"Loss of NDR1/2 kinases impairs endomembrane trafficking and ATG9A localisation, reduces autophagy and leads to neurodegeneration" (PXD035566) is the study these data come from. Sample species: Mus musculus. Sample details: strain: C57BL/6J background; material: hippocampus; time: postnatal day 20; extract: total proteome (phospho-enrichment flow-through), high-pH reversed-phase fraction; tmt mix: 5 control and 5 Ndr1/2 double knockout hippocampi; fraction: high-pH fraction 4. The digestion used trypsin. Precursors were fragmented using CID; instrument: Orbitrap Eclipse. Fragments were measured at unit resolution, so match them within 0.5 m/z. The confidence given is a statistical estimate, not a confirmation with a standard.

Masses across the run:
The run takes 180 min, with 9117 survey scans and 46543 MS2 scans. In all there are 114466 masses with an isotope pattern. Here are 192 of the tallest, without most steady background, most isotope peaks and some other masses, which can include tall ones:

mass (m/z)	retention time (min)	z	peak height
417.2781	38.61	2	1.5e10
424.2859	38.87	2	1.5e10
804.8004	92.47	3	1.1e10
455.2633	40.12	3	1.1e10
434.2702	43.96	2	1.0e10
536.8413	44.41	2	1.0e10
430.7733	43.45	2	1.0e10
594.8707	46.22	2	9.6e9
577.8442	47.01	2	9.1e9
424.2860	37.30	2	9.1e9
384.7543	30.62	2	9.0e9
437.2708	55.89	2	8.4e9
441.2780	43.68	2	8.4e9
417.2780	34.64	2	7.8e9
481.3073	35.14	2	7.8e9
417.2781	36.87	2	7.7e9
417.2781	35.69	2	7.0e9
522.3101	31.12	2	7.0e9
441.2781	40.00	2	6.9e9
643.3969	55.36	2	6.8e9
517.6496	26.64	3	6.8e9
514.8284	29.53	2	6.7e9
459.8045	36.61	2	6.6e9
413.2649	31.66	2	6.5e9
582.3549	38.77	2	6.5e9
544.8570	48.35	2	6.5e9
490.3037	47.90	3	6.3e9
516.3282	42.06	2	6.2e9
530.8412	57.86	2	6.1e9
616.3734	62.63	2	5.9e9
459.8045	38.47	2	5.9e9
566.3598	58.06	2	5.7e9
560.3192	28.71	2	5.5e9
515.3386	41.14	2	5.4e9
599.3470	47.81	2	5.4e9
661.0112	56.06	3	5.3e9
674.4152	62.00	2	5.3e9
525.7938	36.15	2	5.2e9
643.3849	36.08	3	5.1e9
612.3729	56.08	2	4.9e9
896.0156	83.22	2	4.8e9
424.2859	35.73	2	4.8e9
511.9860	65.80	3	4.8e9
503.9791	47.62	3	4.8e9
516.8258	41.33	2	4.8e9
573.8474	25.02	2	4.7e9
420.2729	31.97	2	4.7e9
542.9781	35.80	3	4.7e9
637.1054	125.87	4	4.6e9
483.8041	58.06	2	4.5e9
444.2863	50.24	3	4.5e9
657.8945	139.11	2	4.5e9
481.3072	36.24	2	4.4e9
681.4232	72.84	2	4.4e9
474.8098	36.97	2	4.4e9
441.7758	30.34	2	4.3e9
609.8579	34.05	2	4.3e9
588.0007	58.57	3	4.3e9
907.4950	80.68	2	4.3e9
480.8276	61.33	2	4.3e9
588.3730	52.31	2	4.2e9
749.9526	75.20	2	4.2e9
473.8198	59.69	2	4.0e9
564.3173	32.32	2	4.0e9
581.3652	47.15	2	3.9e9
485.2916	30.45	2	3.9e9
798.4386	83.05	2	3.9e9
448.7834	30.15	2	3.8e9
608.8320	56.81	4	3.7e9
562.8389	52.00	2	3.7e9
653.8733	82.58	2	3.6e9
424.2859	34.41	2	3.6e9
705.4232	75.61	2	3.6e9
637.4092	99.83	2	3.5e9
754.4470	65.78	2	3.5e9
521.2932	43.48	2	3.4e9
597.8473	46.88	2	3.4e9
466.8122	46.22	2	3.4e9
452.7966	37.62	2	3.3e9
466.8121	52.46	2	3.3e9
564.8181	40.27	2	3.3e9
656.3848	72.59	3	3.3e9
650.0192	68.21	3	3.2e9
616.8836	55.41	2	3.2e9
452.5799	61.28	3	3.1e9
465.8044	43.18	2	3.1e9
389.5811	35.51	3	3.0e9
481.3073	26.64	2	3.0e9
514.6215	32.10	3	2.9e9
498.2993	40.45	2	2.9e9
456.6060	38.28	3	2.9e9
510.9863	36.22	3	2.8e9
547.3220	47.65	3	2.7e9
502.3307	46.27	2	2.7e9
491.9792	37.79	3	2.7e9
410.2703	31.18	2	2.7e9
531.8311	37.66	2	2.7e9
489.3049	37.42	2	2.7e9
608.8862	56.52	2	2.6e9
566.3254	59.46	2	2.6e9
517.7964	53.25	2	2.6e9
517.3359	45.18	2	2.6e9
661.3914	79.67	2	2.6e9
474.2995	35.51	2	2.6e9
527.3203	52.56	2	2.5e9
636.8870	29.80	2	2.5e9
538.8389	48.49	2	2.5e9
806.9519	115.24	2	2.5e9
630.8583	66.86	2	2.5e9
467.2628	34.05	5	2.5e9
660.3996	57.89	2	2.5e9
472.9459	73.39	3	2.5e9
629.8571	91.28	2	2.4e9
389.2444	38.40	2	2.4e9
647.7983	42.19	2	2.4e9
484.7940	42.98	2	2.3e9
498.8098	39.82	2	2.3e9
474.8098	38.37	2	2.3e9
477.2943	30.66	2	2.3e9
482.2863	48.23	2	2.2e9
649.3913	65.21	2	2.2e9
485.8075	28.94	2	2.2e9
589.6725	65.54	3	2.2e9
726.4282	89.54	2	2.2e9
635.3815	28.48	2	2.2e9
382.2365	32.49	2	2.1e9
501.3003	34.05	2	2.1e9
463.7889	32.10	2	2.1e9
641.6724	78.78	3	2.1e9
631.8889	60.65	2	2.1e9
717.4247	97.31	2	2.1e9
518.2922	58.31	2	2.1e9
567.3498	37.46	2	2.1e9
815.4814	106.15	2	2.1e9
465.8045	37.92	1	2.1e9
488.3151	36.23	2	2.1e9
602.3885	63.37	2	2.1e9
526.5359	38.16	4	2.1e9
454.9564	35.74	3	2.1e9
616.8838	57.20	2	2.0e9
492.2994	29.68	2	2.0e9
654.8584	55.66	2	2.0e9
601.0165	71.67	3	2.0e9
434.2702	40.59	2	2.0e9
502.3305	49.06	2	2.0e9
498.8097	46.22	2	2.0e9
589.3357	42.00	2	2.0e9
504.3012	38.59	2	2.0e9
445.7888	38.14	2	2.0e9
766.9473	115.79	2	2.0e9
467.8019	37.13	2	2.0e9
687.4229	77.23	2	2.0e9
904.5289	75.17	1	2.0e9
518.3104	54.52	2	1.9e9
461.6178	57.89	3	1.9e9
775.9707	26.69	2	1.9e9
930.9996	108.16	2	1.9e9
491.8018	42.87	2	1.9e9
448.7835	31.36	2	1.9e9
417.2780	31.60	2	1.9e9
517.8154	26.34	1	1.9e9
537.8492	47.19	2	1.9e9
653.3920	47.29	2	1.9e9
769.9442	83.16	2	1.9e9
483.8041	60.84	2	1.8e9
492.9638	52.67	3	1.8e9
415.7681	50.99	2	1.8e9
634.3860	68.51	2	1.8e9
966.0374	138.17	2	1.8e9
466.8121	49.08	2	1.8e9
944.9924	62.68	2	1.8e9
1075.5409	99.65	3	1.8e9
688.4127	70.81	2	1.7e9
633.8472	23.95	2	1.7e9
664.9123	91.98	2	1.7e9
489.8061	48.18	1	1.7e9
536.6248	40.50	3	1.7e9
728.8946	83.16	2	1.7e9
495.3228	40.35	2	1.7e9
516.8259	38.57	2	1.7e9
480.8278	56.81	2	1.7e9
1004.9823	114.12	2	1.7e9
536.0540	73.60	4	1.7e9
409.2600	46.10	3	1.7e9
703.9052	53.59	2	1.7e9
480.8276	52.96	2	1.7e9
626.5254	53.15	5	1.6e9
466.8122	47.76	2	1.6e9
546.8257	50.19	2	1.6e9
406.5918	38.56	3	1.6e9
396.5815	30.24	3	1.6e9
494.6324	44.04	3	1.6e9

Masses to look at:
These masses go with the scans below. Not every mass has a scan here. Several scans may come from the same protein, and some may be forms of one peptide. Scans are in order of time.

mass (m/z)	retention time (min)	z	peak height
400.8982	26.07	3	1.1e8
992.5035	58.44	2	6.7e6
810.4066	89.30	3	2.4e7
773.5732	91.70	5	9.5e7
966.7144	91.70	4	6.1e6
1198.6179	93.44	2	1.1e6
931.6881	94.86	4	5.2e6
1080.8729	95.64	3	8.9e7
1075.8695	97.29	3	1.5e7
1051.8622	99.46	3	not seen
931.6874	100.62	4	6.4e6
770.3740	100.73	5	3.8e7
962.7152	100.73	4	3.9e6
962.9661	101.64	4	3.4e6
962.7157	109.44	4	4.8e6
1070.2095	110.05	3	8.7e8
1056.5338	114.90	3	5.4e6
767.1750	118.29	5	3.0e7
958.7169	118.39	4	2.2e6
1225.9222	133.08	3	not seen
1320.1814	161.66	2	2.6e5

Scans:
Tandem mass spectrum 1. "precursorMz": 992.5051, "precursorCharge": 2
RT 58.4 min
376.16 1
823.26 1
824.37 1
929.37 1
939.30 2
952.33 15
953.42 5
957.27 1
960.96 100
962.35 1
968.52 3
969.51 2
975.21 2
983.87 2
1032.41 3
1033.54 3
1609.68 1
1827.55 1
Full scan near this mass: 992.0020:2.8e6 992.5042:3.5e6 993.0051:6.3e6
Match: [TMT6plex]-TNAC[Carbamidomethyl]FEPANQM[Oxidation]VK[TMT6plex]
Confidence in the match: 65%
Lower-ranked matches: -
Source protein: Tubulin alpha-1A chain (Tuba1a, P68369) (or a close relative), if the peptide is right
Fragment ions:
y1	376.16
b5	823.26
b6	952.33
b6 13C	953.42

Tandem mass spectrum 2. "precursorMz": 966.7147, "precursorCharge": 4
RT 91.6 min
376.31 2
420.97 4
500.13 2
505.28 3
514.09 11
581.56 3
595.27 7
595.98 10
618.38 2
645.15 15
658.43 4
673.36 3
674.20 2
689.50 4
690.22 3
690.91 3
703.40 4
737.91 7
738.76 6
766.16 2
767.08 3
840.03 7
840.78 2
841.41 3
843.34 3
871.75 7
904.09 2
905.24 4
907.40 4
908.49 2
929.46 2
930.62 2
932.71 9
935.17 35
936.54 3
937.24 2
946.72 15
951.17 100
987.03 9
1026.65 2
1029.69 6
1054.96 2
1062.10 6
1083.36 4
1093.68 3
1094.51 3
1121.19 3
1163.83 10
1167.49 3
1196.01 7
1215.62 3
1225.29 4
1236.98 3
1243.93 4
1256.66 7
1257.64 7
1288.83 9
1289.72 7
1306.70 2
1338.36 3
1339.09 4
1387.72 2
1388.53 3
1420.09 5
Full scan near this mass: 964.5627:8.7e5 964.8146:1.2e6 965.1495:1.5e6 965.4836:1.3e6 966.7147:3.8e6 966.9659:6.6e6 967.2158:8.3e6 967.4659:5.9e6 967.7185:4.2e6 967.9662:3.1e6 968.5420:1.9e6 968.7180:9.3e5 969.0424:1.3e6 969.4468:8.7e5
Match: [TMT6plex]-RAFVHWYVGEGM[Oxidation]EEGEFSEAREDM[Oxidation]AALEK[TMT6plex]
Confidence in the match: 99%
Lower-ranked matches: -
Source protein: Tubulin alpha-1A chain (Tuba1a, P68369) (or a close relative)
Fragment ions:
y1	376.31
y2	505.28
y3	618.38
y4	689.50
y6	907.40
y17++	1093.68
y23+++	946.72
b4	703.40
b6	1026.65
b6++	514.09
b8++	645.15
b16++	1062.10
b28+++	1163.83
b8 or y21++	1288.83
y6 13C	908.49

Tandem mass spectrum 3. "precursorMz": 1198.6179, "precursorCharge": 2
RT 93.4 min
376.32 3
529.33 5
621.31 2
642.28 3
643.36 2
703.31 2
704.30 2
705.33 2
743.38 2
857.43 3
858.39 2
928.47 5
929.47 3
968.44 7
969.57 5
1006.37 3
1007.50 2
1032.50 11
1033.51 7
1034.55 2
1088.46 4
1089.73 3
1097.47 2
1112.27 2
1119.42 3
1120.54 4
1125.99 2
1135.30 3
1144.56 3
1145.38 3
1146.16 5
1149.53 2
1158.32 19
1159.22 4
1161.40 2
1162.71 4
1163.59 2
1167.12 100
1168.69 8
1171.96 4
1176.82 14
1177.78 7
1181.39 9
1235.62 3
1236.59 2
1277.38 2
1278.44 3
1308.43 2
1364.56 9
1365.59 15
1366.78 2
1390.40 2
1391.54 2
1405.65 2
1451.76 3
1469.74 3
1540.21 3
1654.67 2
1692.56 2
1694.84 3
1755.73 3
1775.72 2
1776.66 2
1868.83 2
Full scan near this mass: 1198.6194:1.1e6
Match: [TMT6plex]-VAEITNAC[Carbamidomethyl]FEPANQM[Oxidation]VK[TMT6plex]
Confidence in the match: 85%
Lower-ranked matches: [TMT6plex]-VAEITNAC[Carbamidomethyl]FEP[Oxidation]ANQMVK[TMT6plex] (5%)
The fragments leave the site open.
Source protein: Tubulin alpha-1A chain (Tuba1a, P68369) (or a close relative)
Fragment ions under the best match:
y1	376.32
y7	1032.50
b3	529.33
b4	642.28
b5	743.38
b6	857.43
b7	928.47
b8	1088.46
b9	1235.62
b10	1364.56
y8-NH3	1144.56
y10-NH3	1451.76
b4 13C	643.36
b6 13C	858.39
b7 13C	929.47
y7 13C	1033.51
b9 13C	1236.59

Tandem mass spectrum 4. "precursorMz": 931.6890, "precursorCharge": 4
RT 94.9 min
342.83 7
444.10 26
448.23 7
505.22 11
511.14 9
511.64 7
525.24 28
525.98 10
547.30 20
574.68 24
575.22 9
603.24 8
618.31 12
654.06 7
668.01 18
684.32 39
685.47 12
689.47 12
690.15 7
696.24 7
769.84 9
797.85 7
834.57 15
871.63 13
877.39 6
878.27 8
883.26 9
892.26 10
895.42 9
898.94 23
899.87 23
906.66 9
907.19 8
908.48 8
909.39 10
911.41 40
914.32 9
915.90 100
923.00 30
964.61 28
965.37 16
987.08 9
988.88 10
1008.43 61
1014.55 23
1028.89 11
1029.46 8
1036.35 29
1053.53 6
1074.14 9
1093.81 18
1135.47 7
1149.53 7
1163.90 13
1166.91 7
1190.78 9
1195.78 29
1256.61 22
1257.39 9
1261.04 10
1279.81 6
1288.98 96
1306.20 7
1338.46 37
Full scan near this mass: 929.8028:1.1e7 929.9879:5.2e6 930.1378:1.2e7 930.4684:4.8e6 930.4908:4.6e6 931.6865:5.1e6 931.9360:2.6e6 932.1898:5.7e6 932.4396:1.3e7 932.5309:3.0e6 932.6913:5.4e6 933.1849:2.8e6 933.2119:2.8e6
Against scan 2, this peptide measures about 140.10 Da lighter. Shared peaks include scan 2's y2, y3, y4 and y17++.
Match: [TMT6plex]-AFVHW[Dioxidation]YVGEGMEEGEFSEAREDM[Oxidation]AALEK[TMT6plex]
Confidence in the match: 60%
Lower-ranked matches: [TMT6plex]-AFVHWYVGEGM[Dioxidation]EEGEFSEAREDM[Oxidation]AALEK[TMT6plex] (25%)
The fragments leave the site open.
Source protein: Tubulin alpha-1A chain (Tuba1a, P68369) (or a close relative)
Fragment ions under the best match:
y2	505.22
y3	618.31
y4	689.47
y7++	511.64
y10++	690.15
y12++	797.85
y13++	871.63
y15++	964.61
y16++	1028.89
y17++	1093.81
b2	448.23
b3	547.30
b4	684.32
b4++	342.83
b11++	769.84
b12++	834.57
b13++	898.94
b23+++	988.88
b25+++	1036.35
b26+++	1074.14
b4 13C	685.47

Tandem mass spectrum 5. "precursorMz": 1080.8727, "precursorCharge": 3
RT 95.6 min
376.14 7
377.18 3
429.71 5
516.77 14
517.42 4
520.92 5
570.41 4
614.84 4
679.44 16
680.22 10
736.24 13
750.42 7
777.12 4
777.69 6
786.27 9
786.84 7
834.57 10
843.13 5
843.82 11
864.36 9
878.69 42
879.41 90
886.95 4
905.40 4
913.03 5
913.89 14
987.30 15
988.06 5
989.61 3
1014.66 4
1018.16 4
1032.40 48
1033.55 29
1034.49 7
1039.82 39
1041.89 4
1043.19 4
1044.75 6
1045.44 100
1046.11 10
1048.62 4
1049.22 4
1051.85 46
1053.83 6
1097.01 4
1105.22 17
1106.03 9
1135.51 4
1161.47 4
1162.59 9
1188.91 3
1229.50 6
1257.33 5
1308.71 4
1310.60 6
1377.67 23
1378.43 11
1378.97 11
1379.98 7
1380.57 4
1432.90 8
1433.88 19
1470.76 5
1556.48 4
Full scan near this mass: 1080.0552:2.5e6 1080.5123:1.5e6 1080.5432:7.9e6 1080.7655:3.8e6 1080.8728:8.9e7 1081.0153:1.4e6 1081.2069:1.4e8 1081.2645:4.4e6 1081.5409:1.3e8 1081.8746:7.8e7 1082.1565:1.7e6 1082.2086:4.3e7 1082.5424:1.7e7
Match: none found

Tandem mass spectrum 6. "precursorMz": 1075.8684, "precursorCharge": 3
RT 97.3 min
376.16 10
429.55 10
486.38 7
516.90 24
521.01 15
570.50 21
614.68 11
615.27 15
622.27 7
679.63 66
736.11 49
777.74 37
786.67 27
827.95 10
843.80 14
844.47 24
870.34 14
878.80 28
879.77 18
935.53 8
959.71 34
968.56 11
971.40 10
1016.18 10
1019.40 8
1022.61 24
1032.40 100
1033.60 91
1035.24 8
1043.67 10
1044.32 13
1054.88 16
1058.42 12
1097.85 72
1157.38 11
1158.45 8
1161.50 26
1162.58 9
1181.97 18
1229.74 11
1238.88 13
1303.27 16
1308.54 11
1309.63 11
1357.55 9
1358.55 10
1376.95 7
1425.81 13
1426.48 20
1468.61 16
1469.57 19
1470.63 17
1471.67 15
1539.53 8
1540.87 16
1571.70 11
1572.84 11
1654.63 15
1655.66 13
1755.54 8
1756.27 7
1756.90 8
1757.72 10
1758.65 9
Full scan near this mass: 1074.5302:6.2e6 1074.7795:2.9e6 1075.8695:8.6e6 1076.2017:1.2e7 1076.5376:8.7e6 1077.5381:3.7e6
Against scan 3, the neutral mass is about 829.36 Da heavier. Shared peaks include that scan's y1 and y7. Shifted by that mass: scan 3's b7 to 1757.72 (b14 here).
Match: [TMT6plex]-AYHEQLSVAEITN[Deamidated]AC[Carbamidomethyl]FEPANQM[Oxidation]VK[TMT6plex]
Confidence in the match: 80%
Lower-ranked matches: -
Source protein: Tubulin alpha-1A chain (Tuba1a, P68369) (or a close relative), if the peptide is right
Fragment ions:
y1	376.16
y3	622.27
y6	935.53
y7	1032.40
y7++	516.90
y8	1161.50
y9	1308.54
y10	1468.61
y11	1539.53
y12	1654.63
y12++	827.95
y13	1755.54
y13++	878.80
y16++	1035.24
b5++	429.55
b6	971.40
b6++	486.38
b7	1058.42
b8	1157.38
b9++	614.68
b10	1357.55
b10++	679.63
b11++	736.11
b12	1571.70
b12++	786.67
b13++	843.80
b14	1757.72
b15++	959.71
b17++	1097.85
b19++	1181.97
b20++	1238.88
b23++	1425.81
b20-H2O++	1229.74
b12-H2O++ or b12-NH3++	777.74
b8 13C	1158.45
y8 13C	1162.58
y9 13C	1309.63
y10 13C	1469.57
b12 13C	1572.84
y12 13C	1655.66
b14 13C	1758.65

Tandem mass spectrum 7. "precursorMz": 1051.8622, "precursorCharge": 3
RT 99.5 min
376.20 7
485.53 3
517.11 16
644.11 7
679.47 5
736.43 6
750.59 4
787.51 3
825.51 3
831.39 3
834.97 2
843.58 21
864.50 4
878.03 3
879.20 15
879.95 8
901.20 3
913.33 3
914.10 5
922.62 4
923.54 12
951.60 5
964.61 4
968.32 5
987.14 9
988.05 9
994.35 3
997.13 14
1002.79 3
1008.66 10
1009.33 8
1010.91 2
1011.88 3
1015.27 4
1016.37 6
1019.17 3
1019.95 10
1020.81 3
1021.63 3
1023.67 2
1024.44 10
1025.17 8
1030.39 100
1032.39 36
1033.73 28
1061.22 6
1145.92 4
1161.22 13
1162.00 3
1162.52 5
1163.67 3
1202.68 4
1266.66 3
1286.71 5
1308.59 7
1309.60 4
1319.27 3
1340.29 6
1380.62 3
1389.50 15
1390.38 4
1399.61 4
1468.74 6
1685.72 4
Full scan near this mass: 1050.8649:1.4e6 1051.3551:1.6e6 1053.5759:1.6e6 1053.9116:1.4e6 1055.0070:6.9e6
Compared with scan 3, the neutral mass is about 757.34 Da heavier. The peaks in common include that scan's y1 and y7. Shifted by that mass: that scan's b4 to 1399.61 (b10 here), b7 to 1685.72 (b13 here).
Match: [TMT6plex]-YHEQLSVAEITNAC[Carbamidomethyl]FEPANQM[Oxidation]VK[TMT6plex]
Confidence in the match: 99%
Lower-ranked matches: -
Source protein: Tubulin alpha-1A chain (Tuba1a, P68369) (or a close relative)
Fragment ions:
y1	376.20
y5	864.50
y7	1032.39
y7++	517.11
y8	1161.22
y9	1308.59
y10	1468.74
y13++	878.03
b6	987.14
b10	1399.61
b13	1685.72
b13++	843.58
b14++	923.54
b15++	997.13
b19++	1202.68
b20++	1266.66
b22++	1389.50
b15-H2O++	988.05
y9 13C	1309.60

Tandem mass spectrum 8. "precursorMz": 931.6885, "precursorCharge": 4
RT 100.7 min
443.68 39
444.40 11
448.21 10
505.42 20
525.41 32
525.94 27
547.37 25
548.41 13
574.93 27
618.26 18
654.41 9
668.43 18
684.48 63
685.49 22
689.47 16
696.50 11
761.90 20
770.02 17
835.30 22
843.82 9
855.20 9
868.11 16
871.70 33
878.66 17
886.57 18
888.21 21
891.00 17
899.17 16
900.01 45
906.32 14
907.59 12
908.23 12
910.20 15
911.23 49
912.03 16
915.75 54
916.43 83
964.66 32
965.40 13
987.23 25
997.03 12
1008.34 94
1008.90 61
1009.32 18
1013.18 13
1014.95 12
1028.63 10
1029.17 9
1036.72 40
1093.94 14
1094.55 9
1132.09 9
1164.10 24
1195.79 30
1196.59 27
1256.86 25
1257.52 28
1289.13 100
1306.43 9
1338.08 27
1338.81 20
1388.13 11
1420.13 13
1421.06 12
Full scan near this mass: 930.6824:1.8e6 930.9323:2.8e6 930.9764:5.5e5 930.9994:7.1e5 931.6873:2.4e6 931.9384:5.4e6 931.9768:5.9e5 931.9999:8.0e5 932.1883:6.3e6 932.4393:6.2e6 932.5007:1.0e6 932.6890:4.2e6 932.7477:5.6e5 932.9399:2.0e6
Against scan 2, this peptide measures about 140.10 Da lighter. Shared peaks include that scan's y2, y3, y4, y6 and y17++.
Match: [TMT6plex]-AFVHW[Dioxidation]YVGEGMEEGEFSEAREDM[Oxidation]AALEK[TMT6plex]
Confidence in the match: 60%
Lower-ranked matches: [TMT6plex]-AFVHWYVGEGM[Dioxidation]EEGEFSEAREDM[Oxidation]AALEK[TMT6plex] (25%)
The fragments leave the site open.
Source protein: Tubulin alpha-1A chain (Tuba1a, P68369) (or a close relative)
Fragment ions under the best match:
y2	505.42
y3	618.26
y4	689.47
y6	907.59
y9++	654.41
y13++	871.70
y15++	964.66
y16++	1029.17
y17++	1093.94
y20+++	835.30
b2	448.21
b3	547.37
b4	684.48
b11++	770.02
b13++	899.17
b4 13C	685.49

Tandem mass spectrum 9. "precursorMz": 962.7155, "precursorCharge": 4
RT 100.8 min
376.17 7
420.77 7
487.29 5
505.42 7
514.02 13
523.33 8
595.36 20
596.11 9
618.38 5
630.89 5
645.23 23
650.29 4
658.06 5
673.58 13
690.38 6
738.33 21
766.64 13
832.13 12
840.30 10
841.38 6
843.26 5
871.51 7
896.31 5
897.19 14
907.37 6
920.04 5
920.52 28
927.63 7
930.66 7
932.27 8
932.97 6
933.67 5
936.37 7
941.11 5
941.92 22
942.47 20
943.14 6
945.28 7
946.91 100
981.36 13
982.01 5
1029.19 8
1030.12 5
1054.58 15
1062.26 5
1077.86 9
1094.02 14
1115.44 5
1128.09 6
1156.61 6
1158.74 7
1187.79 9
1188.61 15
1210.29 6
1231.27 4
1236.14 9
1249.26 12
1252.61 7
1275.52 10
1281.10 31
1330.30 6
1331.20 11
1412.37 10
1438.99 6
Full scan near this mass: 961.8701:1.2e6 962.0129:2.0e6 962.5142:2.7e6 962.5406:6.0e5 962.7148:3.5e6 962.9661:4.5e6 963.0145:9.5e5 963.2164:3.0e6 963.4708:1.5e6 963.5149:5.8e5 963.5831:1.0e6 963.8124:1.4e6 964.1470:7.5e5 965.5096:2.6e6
Against scan 2, this peptide measures about 16.00 Da lighter. Recurring here: that scan's b6++, y1, y2, y3 and y6.
Match: [TMT6plex]-RAFVHWYVGEGMEEGEFSEAREDM[Oxidation]AALEK[TMT6plex]
Confidence in the match: 98%
Lower-ranked matches: -
Source protein: Tubulin alpha-1A chain (Tuba1a, P68369) (or a close relative)
Fragment ions:
y1	376.17
y2	505.42
y3	618.38
y6	907.37
y13++	871.51
y16++	1029.19
y19++	1187.79
y22++	1330.30
b5	840.30
b5++	420.77
b6++	514.02
b7++	595.36
b9++	673.58
b10++	738.33
b11++	766.64
b12++	832.13
b26+++	1077.86
y2-H2O	487.29
b5 13C	841.38

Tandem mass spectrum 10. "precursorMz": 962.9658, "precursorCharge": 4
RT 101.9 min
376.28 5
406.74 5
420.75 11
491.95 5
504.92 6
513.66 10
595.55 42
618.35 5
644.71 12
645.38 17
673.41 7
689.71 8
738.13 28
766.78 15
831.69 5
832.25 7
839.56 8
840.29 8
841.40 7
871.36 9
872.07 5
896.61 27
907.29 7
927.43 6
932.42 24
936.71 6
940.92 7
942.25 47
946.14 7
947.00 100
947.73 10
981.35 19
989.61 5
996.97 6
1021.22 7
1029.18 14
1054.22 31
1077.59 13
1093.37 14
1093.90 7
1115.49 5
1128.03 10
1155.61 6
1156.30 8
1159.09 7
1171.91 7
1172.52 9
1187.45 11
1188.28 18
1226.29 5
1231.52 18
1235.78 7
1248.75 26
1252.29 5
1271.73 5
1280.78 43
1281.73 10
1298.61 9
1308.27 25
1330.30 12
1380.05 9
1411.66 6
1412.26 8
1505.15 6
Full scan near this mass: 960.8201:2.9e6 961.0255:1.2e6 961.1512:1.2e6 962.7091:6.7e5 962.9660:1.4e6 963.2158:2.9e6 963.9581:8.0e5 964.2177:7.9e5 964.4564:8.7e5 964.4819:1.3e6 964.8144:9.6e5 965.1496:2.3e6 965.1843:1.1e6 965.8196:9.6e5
Match: [TMT6plex]-RAFVHWYVGEGMEEGEFSEAREDM[Oxidation]AALEK[TMT6plex] isolated at M+1
Confidence in the match: 99%
Lower-ranked matches: -
Source protein: Tubulin alpha-1A chain (Tuba1a, P68369) (or a close relative)
Fragment ions:
y1	376.28
y3	618.35
y13++	871.36
y16++	1029.18
y17++	1093.37
y18++	1159.09
y19++	1187.45
y20++	1252.29
y21++	1280.78
y22++	1330.30
y23++	1411.66
b5	840.29
b5++	420.75
b6++	513.66
b7++	595.55
b9++	673.41
b10++	738.13
b11++	766.78
b13++	896.61
b15++	989.61
b16++	1054.22
b17++	1128.03
b19++	1235.78
b26+++	1077.59
b7-NH3	1172.52
y4 or y10++	689.71

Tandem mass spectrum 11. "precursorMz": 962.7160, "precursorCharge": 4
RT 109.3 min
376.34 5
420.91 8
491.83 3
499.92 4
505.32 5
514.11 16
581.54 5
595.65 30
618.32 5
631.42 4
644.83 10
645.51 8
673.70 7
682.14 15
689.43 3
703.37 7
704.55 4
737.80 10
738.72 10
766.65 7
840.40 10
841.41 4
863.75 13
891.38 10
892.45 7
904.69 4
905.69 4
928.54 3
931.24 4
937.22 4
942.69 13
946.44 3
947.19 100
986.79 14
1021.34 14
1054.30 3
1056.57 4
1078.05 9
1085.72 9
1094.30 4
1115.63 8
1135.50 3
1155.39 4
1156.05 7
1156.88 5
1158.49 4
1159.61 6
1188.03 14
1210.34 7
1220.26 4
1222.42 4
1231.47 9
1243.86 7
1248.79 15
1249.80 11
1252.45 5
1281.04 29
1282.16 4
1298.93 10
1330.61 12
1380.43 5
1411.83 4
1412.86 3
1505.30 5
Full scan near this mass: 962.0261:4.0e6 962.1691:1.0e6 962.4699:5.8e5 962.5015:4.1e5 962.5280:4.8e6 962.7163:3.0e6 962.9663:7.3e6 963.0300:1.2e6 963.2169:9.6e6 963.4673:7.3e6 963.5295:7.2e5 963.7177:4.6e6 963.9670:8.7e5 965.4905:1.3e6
Same precursor as scan 9, but 9 min later. A modification may sit on another residue here, which would move the fragments between the two sites. The peaks in common include scan 9's b5++, b6++, b7++, b11++, y1, y2, y3 and y19++.
Match: [TMT6plex]-RAFVHWYVGEGM[Oxidation]EEGEFSEAREDMAALEK[TMT6plex]
Confidence in the match: 95%
Lower-ranked matches: -
Source protein: Tubulin alpha-1A chain (Tuba1a, P68369) (or a close relative)
Fragment ions:
y1	376.34
y2	505.32
y3	618.32
y4	689.43
y6	891.38
y10++	682.14
y13++	863.75
y16++	1021.34
y17++	1085.72
y19++	1188.03
y21++	1281.04
y23++	1411.83
b4	703.37
b5++	420.91
b6++	514.11
b7++	595.65
b8++	644.83
b10++	737.80
b11++	766.65
b13++	904.69
b23+++	986.79
b5 or b12++	840.40
b4 13C	704.55
y6 13C	892.45

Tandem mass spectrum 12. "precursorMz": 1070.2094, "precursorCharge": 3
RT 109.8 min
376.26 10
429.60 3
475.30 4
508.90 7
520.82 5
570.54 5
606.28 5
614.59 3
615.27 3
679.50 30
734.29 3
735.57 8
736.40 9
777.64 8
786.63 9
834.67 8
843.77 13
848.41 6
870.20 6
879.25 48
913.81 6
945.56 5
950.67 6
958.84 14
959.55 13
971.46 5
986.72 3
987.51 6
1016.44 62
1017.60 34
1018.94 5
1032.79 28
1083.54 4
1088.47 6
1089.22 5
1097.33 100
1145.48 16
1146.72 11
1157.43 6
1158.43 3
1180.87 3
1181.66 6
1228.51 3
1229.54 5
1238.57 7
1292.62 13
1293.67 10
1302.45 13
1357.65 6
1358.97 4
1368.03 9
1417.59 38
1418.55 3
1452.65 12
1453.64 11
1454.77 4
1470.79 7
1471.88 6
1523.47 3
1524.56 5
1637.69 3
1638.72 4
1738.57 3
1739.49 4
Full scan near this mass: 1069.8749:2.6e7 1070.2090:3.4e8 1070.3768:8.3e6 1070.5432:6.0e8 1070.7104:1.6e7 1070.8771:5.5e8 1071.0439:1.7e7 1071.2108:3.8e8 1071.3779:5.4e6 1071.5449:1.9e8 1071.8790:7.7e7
Match: [TMT6plex]-AYHEQLSVAEITNAC[Carbamidomethyl]FEPANQMVK[TMT6plex]
Confidence in the match: 99%
Lower-ranked matches: -
Source protein: Tubulin alpha-1A chain (Tuba1a, P68369) (or a close relative)
Fragment ions:
y1	376.26
y2	475.30
y3	606.28
y4	734.29
y5	848.41
y7	1016.44
y7++	508.90
y9	1292.62
y10	1452.65
y12	1637.69
b5++	429.60
b6	971.46
b8	1157.43
b9	1228.51
b10	1357.65
b10++	679.50
b11	1470.79
b12++	786.63
b13++	843.77
b14++	879.25
b15++	958.84
b16++	1032.79
b17++	1097.33
b20++	1238.57
b21++	1302.45
b22++	1368.03
b23++	1417.59
b12-H2O++	777.64
y8 or b18++	1145.48
y7 13C	1017.60
b8 13C	1158.43
y9 13C	1293.67
y10 13C	1453.64
b11 13C	1471.88
y12 13C	1638.72

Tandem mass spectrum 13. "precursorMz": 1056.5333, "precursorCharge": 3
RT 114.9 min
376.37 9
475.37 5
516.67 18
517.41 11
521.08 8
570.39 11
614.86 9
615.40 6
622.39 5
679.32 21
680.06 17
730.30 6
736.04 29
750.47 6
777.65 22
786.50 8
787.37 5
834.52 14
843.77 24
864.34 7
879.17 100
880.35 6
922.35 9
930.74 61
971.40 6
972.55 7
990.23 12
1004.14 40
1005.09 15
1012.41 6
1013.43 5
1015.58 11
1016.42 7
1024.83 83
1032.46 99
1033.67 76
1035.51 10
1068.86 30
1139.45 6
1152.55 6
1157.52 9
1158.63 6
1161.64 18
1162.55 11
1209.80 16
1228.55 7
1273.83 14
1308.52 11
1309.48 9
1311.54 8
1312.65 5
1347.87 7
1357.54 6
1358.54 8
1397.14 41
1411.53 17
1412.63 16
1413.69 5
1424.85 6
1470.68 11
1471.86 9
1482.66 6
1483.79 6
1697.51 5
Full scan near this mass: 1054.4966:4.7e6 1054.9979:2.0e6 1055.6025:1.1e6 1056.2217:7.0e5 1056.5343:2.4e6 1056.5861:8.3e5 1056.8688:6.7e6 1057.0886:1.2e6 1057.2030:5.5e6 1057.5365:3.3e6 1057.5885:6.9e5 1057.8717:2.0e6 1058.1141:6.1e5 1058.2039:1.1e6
Against scan 7, the neutral mass is about 14.01 Da heavier. Shared peaks include scan 7's y1, y5, y7, y7++, y8 and y9. Shifted by that mass, divided by the ion's charge: scan 7's b14++ to 930.74 (b15++ here), b15++ to 1004.14 (b16++ here), b19++ to 1209.80 (b20++ here), b20++ to 1273.83 (b21++ here), y10 to 1482.66 (y11 here).
Match: [TMT6plex]-AYHEQLSVAEITNACFEPANQM[Oxidation]VK[TMT6plex]
Confidence in the match: 99%
Lower-ranked matches: -
Source protein: Tubulin alpha-1A chain (Tuba1a, P68369) (or a close relative)
Fragment ions:
y1	376.37
y2	475.37
y3	622.39
y4	750.47
y5	864.34
y7	1032.46
y7++	516.67
y8	1161.64
y9	1308.52
y10	1411.53
y11	1482.66
b4	730.30
b6	971.40
b8	1157.52
b9	1228.55
b9++	614.86
b10	1357.54
b10++	679.32
b11	1470.68
b11++	736.04
b12++	786.50
b13++	843.77
b14++	879.17
b15++	930.74
b16++	1004.14
b17++	1068.86
b19++	1152.55
b20++	1209.80
b21++	1273.83
b23++	1397.14
y7-NH3	1015.58
b8-H2O	1139.45
b13-H2O++	834.52
y7-NH3 13C	1016.42
b8 13C	1158.63
y8 13C	1162.55
y9 13C	1309.48
y10 13C	1412.63
b11 13C	1471.86
y11 13C	1483.79

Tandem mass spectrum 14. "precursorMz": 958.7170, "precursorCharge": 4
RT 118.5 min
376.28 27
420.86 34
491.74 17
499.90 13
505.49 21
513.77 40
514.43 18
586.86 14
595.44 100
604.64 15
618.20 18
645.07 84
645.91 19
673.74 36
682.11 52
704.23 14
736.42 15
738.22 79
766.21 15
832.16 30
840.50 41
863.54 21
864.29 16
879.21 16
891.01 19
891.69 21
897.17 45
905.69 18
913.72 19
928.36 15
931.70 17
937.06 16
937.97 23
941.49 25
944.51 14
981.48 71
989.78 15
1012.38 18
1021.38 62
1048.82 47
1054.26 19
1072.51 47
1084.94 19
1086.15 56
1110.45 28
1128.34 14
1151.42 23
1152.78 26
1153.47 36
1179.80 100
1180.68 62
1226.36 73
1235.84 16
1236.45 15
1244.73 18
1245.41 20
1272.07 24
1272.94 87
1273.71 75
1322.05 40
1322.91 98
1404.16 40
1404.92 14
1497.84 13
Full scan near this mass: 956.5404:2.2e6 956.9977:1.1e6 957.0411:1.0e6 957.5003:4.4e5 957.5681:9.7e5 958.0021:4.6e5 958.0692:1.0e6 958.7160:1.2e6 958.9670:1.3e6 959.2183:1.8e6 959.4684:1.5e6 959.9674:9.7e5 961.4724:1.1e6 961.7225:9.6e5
Compared with scan 9, this peptide measures about 15.99 Da lighter. The peaks in common include that scan's b6++, b7++, b9++, b10++, b12++, y1, y2 and y3. Shifted by that mass, divided by the ion's charge: scan 9's b26+++ to 1072.51, y6 to 891.69, y13++ to 863.54, y16++ to 1021.38, y19++ to 1179.80.
Match: [TMT6plex]-RAFVHWYVGEGMEEGEFSEAREDMAALEK[TMT6plex]
Confidence in the match: 99%
Lower-ranked matches: -
Source protein: Tubulin alpha-1A chain (Tuba1a, P68369) (or a close relative)
Fragment ions:
y1	376.28
y2	505.49
y3	618.20
y6	891.69
y10++	682.11
y13++	863.54
y14++	928.36
y16++	1021.38
y18++	1151.42
y19++	1179.80
y21++	1272.94
y22++	1322.05
b5	840.50
b5++	420.86
b6++	513.77
b7++	595.44
b8++	645.07
b9++	673.74
b10++	738.22
b12++	832.16
b15++	989.78
b16++	1054.26
b19++	1235.84
b23+++	981.48
b25+++	1048.82
b26+++	1072.51

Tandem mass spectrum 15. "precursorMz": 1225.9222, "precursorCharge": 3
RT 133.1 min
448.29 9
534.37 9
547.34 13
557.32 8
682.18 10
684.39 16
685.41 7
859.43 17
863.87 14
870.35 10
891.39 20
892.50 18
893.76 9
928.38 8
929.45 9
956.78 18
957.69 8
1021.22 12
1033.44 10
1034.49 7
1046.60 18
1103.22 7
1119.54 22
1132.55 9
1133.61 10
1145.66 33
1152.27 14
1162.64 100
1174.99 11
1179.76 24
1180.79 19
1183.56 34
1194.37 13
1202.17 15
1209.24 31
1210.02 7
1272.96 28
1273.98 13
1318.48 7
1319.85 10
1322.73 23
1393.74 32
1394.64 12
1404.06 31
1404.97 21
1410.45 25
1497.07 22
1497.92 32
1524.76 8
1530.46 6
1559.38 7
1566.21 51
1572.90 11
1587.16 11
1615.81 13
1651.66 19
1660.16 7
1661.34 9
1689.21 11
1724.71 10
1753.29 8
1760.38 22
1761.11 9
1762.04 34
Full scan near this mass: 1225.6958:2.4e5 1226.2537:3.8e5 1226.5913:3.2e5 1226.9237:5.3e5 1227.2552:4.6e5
Against scan 14, this peptide measures about 156.09 Da lighter. The peaks in common include that scan's y6, y10++, y14++, y16++, y19++ and y21++. Shifted by that mass, divided by the ion's charge: scan 14's b5 to 684.39 (b4 here), b23+++ to 929.45 (b22+++ here).
Match: [TMT6plex]-AFVHWYVGEGMEEGEFSEAREDMAALEK[TMT6plex]
Confidence in the match: 90%
Lower-ranked matches: -
Source protein: Tubulin alpha-1A chain (Tuba1a, P68369) (or a close relative)
Fragment ions:
y6	891.39
y10++	682.18
y14++	928.38
y15++	956.78
y16++	1021.22
y19++	1179.76
y21++	1272.96
y23++	1404.06
y24++	1497.07
b2	448.29
b3	547.34
b4	684.39
b5	870.35
b6	1033.44
b7	1132.55
b9	1318.48
b22+++	929.45
b4 13C	685.41
b6 13C	1034.49

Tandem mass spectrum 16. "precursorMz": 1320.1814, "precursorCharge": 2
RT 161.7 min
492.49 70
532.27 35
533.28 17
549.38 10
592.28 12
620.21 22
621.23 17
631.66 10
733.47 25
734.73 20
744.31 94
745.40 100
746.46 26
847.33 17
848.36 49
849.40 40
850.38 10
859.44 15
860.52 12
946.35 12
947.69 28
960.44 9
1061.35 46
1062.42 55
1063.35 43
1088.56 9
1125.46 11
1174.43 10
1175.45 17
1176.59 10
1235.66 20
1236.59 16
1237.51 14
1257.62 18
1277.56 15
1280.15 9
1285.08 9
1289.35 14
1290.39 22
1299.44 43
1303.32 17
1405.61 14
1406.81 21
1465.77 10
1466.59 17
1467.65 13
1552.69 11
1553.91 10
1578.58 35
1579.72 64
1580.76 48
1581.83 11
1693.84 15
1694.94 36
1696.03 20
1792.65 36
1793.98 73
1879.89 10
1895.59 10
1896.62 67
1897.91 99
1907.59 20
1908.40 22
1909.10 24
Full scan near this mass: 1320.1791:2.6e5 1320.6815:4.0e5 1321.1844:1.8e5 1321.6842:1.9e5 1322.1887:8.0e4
Match: [TMT6plex]-FDGALNVDLTEFQTN[Deamidated]LVPYPR
Confidence in the match: 95%
Lower-ranked matches: -
Source protein: Tubulin alpha-1A chain (Tuba1a, P68369) (or a close relative)
Fragment ions:
y4	532.27
y6	744.31
y7	859.44
y8	960.44
y9	1088.56
y10	1235.66
y12	1465.77
y13	1578.58
y14	1693.84
y15	1792.65
b3	549.38
b4	620.21
b6	847.33
b7	946.35
b8	1061.35
b9	1174.43
b15	1895.59
b10-H2O	1257.62
a4	592.28
b5 or y12++	733.47
y4 13C	533.28
y10 13C	1236.59

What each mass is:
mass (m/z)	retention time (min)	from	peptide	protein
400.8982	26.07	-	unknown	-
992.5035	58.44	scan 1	[TMT6plex]-TNAC[Carbamidomethyl]FEPANQM[Oxidation]VK[TMT6plex] (uncertain)	Tuba1a (or a close relative), if the peptide is right
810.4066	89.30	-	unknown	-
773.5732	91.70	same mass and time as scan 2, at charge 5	[TMT6plex]-RAFVHWYVGEGM[Oxidation]EEGEFSEAREDM[Oxidation]AALEK[TMT6plex]	Tuba1a (or a close relative)
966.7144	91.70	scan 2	[TMT6plex]-RAFVHWYVGEGM[Oxidation]EEGEFSEAREDM[Oxidation]AALEK[TMT6plex]	Tuba1a (or a close relative)
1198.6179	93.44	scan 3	[TMT6plex]-VAEITNAC[Carbamidomethyl]FEPANQM[Oxidation]VK[TMT6plex] (site uncertain)	Tuba1a (or a close relative)
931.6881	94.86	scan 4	[TMT6plex]-AFVHW[Dioxidation]YVGEGMEEGEFSEAREDM[Oxidation]AALEK[TMT6plex] (site uncertain)	Tuba1a (or a close relative)
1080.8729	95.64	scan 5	unknown	-
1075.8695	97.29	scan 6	[TMT6plex]-AYHEQLSVAEITN[Deamidated]AC[Carbamidomethyl]FEPANQM[Oxidation]VK[TMT6plex] (uncertain)	Tuba1a (or a close relative), if the peptide is right
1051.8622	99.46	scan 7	[TMT6plex]-YHEQLSVAEITNAC[Carbamidomethyl]FEPANQM[Oxidation]VK[TMT6plex]	Tuba1a (or a close relative)
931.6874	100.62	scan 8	[TMT6plex]-AFVHW[Dioxidation]YVGEGMEEGEFSEAREDM[Oxidation]AALEK[TMT6plex] (site uncertain)	Tuba1a (or a close relative)
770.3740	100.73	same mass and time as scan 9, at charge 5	[TMT6plex]-RAFVHWYVGEGMEEGEFSEAREDM[Oxidation]AALEK[TMT6plex]	Tuba1a (or a close relative)
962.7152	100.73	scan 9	[TMT6plex]-RAFVHWYVGEGMEEGEFSEAREDM[Oxidation]AALEK[TMT6plex]	Tuba1a (or a close relative)
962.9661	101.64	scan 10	[TMT6plex]-RAFVHWYVGEGMEEGEFSEAREDM[Oxidation]AALEK[TMT6plex] isolated at M+1	Tuba1a (or a close relative)
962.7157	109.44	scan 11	[TMT6plex]-RAFVHWYVGEGM[Oxidation]EEGEFSEAREDMAALEK[TMT6plex]	Tuba1a (or a close relative)
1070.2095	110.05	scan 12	[TMT6plex]-AYHEQLSVAEITNAC[Carbamidomethyl]FEPANQMVK[TMT6plex]	Tuba1a (or a close relative)
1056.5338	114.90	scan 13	[TMT6plex]-AYHEQLSVAEITNACFEPANQM[Oxidation]VK[TMT6plex]	Tuba1a (or a close relative)
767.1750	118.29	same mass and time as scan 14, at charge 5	[TMT6plex]-RAFVHWYVGEGMEEGEFSEAREDMAALEK[TMT6plex]	Tuba1a (or a close relative)
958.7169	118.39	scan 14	[TMT6plex]-RAFVHWYVGEGMEEGEFSEAREDMAALEK[TMT6plex]	Tuba1a (or a close relative)
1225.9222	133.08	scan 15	[TMT6plex]-AFVHWYVGEGMEEGEFSEAREDMAALEK[TMT6plex]	Tuba1a (or a close relative)
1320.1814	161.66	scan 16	[TMT6plex]-FDGALNVDLTEFQTN[Deamidated]LVPYPR	Tuba1a (or a close relative)

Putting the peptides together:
- Scans 2, 3, 4, 7, 8, 9, 10, 11, 12, 13, 14, 15 and 16: 6 peptides of Tubulin alpha-1A chain (Tuba1a, P68369). These scans cover residues 244-264, 281-304 and 402-430 of its 451 residues. Each could also come from a close relative. Scans 1 and 6 may belong here too.